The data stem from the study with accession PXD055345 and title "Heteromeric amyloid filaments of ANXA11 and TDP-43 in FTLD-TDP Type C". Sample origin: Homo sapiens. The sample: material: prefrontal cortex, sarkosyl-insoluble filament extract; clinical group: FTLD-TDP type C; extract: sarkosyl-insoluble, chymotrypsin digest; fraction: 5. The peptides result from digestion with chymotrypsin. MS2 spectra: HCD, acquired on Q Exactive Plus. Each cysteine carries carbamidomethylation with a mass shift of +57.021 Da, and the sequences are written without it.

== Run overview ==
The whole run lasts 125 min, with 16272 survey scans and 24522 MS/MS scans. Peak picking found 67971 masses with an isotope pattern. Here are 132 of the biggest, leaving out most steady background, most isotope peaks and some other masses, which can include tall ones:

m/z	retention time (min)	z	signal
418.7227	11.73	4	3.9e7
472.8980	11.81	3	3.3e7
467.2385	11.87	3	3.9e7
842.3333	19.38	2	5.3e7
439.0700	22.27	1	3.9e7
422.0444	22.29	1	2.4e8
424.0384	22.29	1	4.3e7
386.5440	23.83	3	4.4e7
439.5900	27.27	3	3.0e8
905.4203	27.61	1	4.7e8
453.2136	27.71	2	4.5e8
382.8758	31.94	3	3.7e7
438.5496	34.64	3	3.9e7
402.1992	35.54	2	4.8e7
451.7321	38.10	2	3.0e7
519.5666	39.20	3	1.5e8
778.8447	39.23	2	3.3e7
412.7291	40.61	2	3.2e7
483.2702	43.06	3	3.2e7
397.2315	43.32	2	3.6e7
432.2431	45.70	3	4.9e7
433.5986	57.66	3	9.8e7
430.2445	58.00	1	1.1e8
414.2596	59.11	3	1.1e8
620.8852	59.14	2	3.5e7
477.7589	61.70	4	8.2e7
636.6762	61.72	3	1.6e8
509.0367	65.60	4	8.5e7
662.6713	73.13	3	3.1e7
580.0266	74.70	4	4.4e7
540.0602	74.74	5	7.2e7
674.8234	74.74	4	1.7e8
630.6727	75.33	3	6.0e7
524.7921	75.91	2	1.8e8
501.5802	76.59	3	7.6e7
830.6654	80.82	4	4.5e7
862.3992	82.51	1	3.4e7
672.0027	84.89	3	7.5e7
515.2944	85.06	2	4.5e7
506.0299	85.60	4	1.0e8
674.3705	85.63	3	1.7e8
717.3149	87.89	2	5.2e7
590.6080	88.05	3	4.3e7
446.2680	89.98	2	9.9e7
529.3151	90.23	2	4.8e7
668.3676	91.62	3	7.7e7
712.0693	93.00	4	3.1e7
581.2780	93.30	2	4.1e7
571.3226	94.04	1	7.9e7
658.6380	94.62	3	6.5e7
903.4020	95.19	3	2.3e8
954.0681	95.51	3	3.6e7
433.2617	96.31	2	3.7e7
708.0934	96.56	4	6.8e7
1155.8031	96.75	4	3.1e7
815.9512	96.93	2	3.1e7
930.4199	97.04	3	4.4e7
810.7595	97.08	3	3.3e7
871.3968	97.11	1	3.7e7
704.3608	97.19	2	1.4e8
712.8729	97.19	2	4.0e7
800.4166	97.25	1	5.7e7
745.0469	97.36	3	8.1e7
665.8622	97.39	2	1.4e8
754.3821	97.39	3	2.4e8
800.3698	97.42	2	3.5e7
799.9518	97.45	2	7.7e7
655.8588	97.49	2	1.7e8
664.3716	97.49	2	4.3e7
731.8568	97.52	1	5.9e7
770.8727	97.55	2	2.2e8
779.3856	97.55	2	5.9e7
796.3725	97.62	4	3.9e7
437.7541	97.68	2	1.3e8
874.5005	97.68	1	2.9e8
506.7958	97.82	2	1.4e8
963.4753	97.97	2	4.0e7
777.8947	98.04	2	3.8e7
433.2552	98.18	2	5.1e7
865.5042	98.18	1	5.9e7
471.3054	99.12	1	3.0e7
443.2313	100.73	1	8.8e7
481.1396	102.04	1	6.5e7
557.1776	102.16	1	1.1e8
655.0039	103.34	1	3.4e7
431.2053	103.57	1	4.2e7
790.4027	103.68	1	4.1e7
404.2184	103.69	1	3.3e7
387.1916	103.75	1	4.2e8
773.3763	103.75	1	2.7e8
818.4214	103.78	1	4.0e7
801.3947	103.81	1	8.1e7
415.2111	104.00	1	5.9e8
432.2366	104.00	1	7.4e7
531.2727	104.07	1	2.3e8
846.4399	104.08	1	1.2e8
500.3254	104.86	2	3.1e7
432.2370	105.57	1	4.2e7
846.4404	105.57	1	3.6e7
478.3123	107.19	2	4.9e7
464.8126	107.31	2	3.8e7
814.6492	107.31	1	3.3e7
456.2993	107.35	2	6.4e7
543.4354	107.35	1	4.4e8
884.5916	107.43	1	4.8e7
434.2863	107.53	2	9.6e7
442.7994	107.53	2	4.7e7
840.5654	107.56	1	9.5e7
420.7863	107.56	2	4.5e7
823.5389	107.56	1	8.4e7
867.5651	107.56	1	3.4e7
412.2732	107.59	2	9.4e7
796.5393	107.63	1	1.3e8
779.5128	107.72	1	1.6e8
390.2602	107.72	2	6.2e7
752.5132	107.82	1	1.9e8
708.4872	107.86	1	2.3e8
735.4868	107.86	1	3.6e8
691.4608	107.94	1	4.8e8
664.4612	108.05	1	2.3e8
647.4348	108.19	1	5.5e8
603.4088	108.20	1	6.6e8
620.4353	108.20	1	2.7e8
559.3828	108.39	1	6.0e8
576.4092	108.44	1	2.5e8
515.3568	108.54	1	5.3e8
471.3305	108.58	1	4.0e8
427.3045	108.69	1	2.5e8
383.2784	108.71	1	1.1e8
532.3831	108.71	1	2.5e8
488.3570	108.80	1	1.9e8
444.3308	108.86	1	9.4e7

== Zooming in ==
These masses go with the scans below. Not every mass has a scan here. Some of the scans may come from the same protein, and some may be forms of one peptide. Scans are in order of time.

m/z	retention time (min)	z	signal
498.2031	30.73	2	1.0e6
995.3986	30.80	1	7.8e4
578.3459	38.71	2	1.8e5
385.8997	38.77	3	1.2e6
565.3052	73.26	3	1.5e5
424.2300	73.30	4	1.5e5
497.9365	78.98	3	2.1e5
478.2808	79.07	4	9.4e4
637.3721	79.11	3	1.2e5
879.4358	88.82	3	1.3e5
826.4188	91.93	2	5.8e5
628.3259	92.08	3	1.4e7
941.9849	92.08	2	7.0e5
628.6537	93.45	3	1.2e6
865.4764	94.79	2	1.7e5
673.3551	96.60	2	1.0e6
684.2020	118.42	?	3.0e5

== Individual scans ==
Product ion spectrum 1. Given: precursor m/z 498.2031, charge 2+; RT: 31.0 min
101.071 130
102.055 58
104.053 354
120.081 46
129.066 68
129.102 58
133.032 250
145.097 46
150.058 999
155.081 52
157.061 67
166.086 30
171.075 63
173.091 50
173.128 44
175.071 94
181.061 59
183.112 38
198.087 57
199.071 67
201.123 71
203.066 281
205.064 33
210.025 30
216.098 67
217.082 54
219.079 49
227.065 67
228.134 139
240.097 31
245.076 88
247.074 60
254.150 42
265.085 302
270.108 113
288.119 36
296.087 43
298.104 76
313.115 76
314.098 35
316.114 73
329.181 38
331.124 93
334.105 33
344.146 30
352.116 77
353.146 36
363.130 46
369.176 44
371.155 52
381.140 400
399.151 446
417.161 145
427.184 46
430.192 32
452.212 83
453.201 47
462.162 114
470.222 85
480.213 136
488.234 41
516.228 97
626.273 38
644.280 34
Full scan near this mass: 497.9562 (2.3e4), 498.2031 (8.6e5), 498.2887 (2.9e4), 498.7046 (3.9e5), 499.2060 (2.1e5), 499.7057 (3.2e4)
Fragment assignments:
150.06: y1
399.15: b4-H2O
104.05: M immonium
265.09: y2
203.07: internal SD
417.16: b4
228.13: internal VQ
101.07: Q immonium
462.16: y4-H2O
516.23: b5
175.07: internal SD-CO
331.12: internal QSD
245.08: b2
352.12: y3
313.12: internal QSD-H2O
298.10: b3-H2O
316.11: b3
201.12: internal TV
227.07: b2-H2O
216.10: internal QS
247.07: y2-H2O
102.06: a1
198.09: internal QS-H2O
217.08: a2
155.08: internal AT-H2O
173.09: internal AT
145.10: internal AT-CO
173.13: internal TV-CO
488.23: a5
183.11: internal TV-H2O
626.27: b6-H2O
329.18: internal TVQ
288.12: a3
334.11: y3-H2O
430.19: internal VQSD
Best match: EDATVQSDM [99%]

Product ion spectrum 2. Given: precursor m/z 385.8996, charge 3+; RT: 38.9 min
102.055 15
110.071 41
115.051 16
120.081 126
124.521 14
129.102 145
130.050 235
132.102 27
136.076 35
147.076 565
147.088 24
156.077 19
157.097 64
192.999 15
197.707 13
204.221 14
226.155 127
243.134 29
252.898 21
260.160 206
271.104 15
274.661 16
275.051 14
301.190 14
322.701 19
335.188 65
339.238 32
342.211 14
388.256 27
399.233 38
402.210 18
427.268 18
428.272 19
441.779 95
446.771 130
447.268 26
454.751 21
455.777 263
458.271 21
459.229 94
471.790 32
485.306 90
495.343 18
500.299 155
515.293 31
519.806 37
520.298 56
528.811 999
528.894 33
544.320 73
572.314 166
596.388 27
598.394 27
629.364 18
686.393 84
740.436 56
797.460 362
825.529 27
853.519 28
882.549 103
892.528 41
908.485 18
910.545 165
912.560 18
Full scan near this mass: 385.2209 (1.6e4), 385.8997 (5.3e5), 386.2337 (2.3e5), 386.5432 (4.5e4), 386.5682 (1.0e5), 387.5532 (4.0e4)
Fragment assignments:
528.81: y10++
147.08: y1
130.05: y1-NH3
260.16: y2
500.30: y9++
129.10: a2
226.16: internal PK
485.31: y4
157.10: b2
520.30: y10-NH3++
519.81: y10-H2O++
339.24: internal IPK
471.79: y8++
243.13: y2-NH3
388.26: y3
598.39: y5
458.27: internal STRI
428.27: y7++
402.21: internal GSTR
495.34: internal RIPK
115.05: internal GG
Best match: VGGSTRIPKIQ [99%]

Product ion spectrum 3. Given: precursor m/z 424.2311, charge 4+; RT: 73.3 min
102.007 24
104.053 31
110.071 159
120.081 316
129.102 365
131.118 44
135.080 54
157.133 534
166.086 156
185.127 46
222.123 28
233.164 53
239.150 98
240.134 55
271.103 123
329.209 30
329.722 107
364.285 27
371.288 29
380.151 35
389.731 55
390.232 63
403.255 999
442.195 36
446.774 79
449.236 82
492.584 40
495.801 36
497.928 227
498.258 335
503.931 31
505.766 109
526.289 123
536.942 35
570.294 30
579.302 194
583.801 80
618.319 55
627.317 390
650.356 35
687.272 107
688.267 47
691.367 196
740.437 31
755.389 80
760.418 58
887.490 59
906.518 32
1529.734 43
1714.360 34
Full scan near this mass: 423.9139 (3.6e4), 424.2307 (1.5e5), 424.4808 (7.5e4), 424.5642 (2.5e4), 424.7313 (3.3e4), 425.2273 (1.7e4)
Fragment assignments:
403.26: y6++
157.13: a2
627.32: y10++
120.08: F immonium
691.37: y11++
166.09: y1
526.29: y8++
755.39: y12++
583.80: y9++
618.32: y10-H2O++
185.13: b2
104.05: M immonium
503.93: y12+++
Best match: AIQKSDMDLRRTLF [99%]

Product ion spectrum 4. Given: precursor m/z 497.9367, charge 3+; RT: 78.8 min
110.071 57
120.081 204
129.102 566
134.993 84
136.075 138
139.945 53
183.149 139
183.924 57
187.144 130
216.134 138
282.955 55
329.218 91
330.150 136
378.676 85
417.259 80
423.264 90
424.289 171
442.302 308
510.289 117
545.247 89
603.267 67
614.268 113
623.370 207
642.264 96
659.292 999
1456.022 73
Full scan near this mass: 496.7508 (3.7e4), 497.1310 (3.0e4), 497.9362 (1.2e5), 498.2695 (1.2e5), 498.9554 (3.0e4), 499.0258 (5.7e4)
Fragment assignments:
659.29: b5
442.30: internal IISK
623.37: y5
216.13: internal SK
136.08: Y immonium
330.15: b5++
510.29: y4
642.26: b5-NH3
329.22: internal ISK
423.26: y3
545.25: b4
378.68: b6++
417.26: y7++
Best match: ERVCNPIISKLY [99%]

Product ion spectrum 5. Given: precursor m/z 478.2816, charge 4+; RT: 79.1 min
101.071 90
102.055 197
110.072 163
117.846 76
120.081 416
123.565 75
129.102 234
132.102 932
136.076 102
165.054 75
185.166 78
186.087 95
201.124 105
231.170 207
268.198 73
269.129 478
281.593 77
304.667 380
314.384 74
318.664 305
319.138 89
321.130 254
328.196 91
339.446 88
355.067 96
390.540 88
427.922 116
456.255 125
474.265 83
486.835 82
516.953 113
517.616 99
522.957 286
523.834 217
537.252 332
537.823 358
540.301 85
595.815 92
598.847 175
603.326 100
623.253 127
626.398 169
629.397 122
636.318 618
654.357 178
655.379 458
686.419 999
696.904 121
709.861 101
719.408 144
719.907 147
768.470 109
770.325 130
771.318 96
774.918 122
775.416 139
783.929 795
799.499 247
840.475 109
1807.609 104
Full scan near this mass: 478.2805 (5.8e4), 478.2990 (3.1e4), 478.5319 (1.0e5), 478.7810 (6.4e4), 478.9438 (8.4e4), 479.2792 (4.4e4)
Fragment assignments:
132.10: y1
783.93: b14++
655.38: b6
522.96: b14+++
231.17: y2
102.06: E immonium
598.85: b11++
719.91: b13++ iso1
719.41: b13++
775.42: b14-NH3++
456.26: b4
774.92: b14-H2O++
768.47: b7
840.48: b15++
328.20: b6++
101.07: Q immonium
Best match: ALRDAKLDKGQIQEIVL [99%]

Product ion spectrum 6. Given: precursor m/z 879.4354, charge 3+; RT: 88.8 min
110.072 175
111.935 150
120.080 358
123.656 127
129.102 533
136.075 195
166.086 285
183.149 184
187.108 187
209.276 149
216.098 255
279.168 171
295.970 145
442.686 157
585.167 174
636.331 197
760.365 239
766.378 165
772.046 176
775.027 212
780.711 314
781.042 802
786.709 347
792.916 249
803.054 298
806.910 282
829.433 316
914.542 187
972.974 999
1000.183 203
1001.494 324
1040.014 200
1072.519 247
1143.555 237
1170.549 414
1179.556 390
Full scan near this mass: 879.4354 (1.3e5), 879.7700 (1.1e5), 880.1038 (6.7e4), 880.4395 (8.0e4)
Fragment assignments:
972.97: b18++
1170.55: b22-H2O++
1179.56: b22++
120.08: F immonium
1001.49: b9
829.43: b7
166.09: y1
806.91: b15++
216.10: internal TN
1072.52: b10
1143.56: b11
636.33: b12++
279.17: y2
Best match: TDTERLIGDAAKNQVAM(+15.99)NPTNTIF [90%]

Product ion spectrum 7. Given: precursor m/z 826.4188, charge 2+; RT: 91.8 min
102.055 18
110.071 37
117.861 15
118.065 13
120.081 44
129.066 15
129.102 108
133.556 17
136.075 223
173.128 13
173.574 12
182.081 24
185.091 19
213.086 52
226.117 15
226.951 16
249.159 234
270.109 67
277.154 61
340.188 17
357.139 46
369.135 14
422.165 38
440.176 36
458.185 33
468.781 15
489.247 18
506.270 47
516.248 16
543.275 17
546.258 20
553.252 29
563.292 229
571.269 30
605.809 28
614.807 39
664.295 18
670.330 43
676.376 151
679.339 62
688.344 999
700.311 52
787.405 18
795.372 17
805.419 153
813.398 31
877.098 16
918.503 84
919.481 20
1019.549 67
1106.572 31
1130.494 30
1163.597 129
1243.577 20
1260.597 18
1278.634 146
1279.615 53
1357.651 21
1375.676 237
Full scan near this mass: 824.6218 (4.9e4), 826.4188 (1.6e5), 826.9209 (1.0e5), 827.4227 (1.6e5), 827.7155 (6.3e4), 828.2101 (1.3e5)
Fragment assignments:
688.34: y13++
1375.68: y13
249.16: a2
563.29: y5
136.08: Y immonium
805.42: y7
676.38: y6
1278.63: y12
1163.60: y11
918.50: y8
270.11: internal PDG
1019.55: y9
679.34: y13-H2O++
277.15: b2
213.09: internal PD
506.27: y4
357.14: internal PDGS
120.08: F immonium
458.19: internal PDGST
1106.57: y10
571.27: internal PDGSTI
546.26: b5
185.09: internal PS
102.06: E immonium
489.25: y4-NH3
787.41: y7-H2O
Best match: YLPDGSTIEIGPSRF [99%]

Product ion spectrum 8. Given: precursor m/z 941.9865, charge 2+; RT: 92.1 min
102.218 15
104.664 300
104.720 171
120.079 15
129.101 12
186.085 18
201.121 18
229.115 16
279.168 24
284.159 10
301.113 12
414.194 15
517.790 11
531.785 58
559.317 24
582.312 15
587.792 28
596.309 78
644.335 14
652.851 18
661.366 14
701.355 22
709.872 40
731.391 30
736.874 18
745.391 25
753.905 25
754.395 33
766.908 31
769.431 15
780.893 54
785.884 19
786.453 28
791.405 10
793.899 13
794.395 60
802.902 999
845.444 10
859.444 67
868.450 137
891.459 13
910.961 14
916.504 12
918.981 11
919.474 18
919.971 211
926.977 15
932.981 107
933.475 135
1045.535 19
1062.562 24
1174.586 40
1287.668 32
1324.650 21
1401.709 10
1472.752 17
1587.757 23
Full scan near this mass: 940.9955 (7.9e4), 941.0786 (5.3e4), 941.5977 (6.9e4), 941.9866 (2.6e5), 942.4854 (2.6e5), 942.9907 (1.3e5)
Fragment assignments:
802.90: b14++
933.48: precursor-NH3++
932.98: precursor-H2O++
596.31: b10++
859.44: b15++
794.40: b14-NH3++
531.79: b9++
1174.59: b10-NH3
709.87: b12++
1287.67: b11-NH3
587.79: b10-NH3++
786.45: b7
745.39: b13++
1062.56: b9
279.17: y2
559.32: b5
1587.76: b14-NH3
701.36: b12-NH3++
1324.65: y11
1045.54: b9-NH3
736.87: b13-NH3++
652.85: b11++
201.12: internal SI
186.09: internal NA
1472.75: b13-NH3
229.12: internal DL
414.19: internal LNAD
120.08: F immonium
769.43: b7-NH3
644.34: b11-NH3++
793.90: b14-H2O++
891.46: y15++
916.50: b8-NH3
301.11: internal NAD
284.16: b3-H2O
1401.71: b12-NH3
791.41: y13++
Best match: TSITRARFEELNADLF [99%]

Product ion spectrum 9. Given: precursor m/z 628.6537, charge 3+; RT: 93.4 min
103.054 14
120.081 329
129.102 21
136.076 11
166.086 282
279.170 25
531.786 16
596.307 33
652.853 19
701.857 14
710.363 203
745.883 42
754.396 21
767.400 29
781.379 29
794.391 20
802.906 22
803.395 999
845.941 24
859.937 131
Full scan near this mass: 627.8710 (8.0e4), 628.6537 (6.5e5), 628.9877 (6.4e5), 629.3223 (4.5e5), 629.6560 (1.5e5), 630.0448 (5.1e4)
Against scan 8, this peptide measures about 0.98 Da heavier. Shared peaks include scan 8's b9++, b10++, b11++ and y2. Moved by the same mass, divided by the ion's charge: scan 8's b12++ to 710.36, b13++ to 745.88, b14++ to 803.40, b15++ to 859.94.
Fragment assignments:
803.40: b14++
120.08: F immonium
166.09: y1
710.36: b12++
859.94: b15++
745.88: b13++
596.31: b10++
279.17: y2
794.39: b14-H2O++
652.85: b11++
531.79: b9++
Best match: TSITRARFEELN(+0.98)ADLF [90%]

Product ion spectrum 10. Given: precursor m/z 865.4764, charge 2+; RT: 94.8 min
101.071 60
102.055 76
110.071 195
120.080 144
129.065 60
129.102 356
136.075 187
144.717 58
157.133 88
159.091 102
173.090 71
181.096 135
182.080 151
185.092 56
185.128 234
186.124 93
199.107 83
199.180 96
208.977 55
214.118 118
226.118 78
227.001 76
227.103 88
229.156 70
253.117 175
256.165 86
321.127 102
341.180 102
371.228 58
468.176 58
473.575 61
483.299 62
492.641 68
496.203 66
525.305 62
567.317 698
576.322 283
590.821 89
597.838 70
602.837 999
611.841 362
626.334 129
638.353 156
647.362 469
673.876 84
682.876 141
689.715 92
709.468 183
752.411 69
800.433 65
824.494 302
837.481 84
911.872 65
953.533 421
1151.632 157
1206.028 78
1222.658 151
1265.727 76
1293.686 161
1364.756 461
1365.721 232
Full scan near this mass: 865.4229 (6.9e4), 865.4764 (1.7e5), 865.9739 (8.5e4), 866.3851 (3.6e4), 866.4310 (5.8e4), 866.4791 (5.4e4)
Fragment assignments:
602.84: b11-H2O++
567.32: b10-H2O++
647.36: b12++
1364.76: b13
953.53: b8
611.84: b11++
824.49: b7
576.32: b10++
185.13: internal AI
136.08: Y immonium
709.47: b6
253.12: y2
1151.63: b10
638.35: b12-H2O++
182.08: y1
1222.66: b11
682.88: b13++
181.10: internal PT-H2O
214.12: b2
341.18: internal PTAA
186.12: a2
157.13: internal AI-CO
227.10: internal EP
256.17: internal AAI
673.88: b13-H2O++
199.11: internal PT
102.06: E immonium
173.09: internal TA
483.30: b4
Best match: NVLRIIN(+0.98)EPTAAAIAY [99%]

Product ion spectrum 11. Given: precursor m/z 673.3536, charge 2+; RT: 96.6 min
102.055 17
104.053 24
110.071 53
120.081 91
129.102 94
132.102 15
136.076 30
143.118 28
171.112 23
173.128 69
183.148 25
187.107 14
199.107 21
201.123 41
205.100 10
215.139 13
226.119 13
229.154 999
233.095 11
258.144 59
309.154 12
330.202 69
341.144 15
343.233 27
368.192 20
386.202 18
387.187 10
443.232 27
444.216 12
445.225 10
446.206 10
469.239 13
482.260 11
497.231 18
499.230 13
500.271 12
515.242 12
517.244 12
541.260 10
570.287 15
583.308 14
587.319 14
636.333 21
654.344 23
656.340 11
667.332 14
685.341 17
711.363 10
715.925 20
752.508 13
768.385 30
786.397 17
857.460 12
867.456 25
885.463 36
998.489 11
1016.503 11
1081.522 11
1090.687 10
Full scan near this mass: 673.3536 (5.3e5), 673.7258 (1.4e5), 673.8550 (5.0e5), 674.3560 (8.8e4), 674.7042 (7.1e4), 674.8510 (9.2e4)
Fragment assignments:
229.15: y2
173.13: a2
330.20: y3
258.14: b3
201.12: b2
885.46: b10
768.39: b9-H2O
143.12: internal LG-CO
443.23: y4-H2O
867.46: b10-H2O
104.05: M immonium
171.11: internal LG
654.34: b7-H2O
199.11: internal TP
102.06: E immonium
786.40: b9
132.10: y1
583.31: b6-H2O
500.27: b5
233.10: internal MT
482.26: b5-H2O
656.34: y7-H2O
1016.50: b11
998.49: b11-H2O
205.10: internal MT-CO
711.36: b8-H2O
Best match: SLGIETAGGVMTPL [99%]

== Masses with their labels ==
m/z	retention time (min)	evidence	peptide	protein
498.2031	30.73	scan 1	EDATVQSDM	HSPA2
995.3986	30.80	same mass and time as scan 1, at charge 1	EDATVQSDM	HSPA2
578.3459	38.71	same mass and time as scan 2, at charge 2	VGGSTRIPKIQ	HSPA2 (or a close relative)
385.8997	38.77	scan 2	VGGSTRIPKIQ	HSPA2 (or a close relative)
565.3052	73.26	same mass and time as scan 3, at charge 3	AIQKSDMDLRRTLF	ACTR1A
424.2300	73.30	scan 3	AIQKSDMDLRRTLF	ACTR1A
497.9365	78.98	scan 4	ERVCNPIISKLY	HSPA2
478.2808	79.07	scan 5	ALRDAKLDKGQIQEIVL	HSPA2
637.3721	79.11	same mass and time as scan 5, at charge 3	ALRDAKLDKGQIQEIVL	HSPA2
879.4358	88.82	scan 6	TDTERLIGDAAKNQVAM(+15.99)NPTNTIF	HSPA2
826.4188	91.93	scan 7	YLPDGSTIEIGPSRF	ACTR1A
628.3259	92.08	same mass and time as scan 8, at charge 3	TSITRARFEELNADLF	HSPA2 (or a close relative)
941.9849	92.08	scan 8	TSITRARFEELNADLF	HSPA2 (or a close relative)
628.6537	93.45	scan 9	TSITRARFEELN(+0.98)ADLF	HSPA2 (or a close relative)
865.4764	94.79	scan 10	NVLRIIN(+0.98)EPTAAAIAY	HSPA2 (or a close relative)
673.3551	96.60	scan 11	SLGIETAGGVMTPL	HSPA2
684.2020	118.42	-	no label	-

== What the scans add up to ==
- Scans 1, 2, 4, 5, 6, 8, 9, 10 and 11: 8 peptides of Heat shock-related 70 kDa protein 2 (HSPA2, P54652). These scans cover residues 46-69, 80-88, 169-184, 298-313, 323-350, 403-416 and 603-614 of its 639 residues. 3 of the peptides could also come from a close relative.
- Scans 3 and 7: 2 peptides of Alpha-centractin (ACTR1A, P61163). These scans cover residues 242-256 and 282-295 of its 376 residues.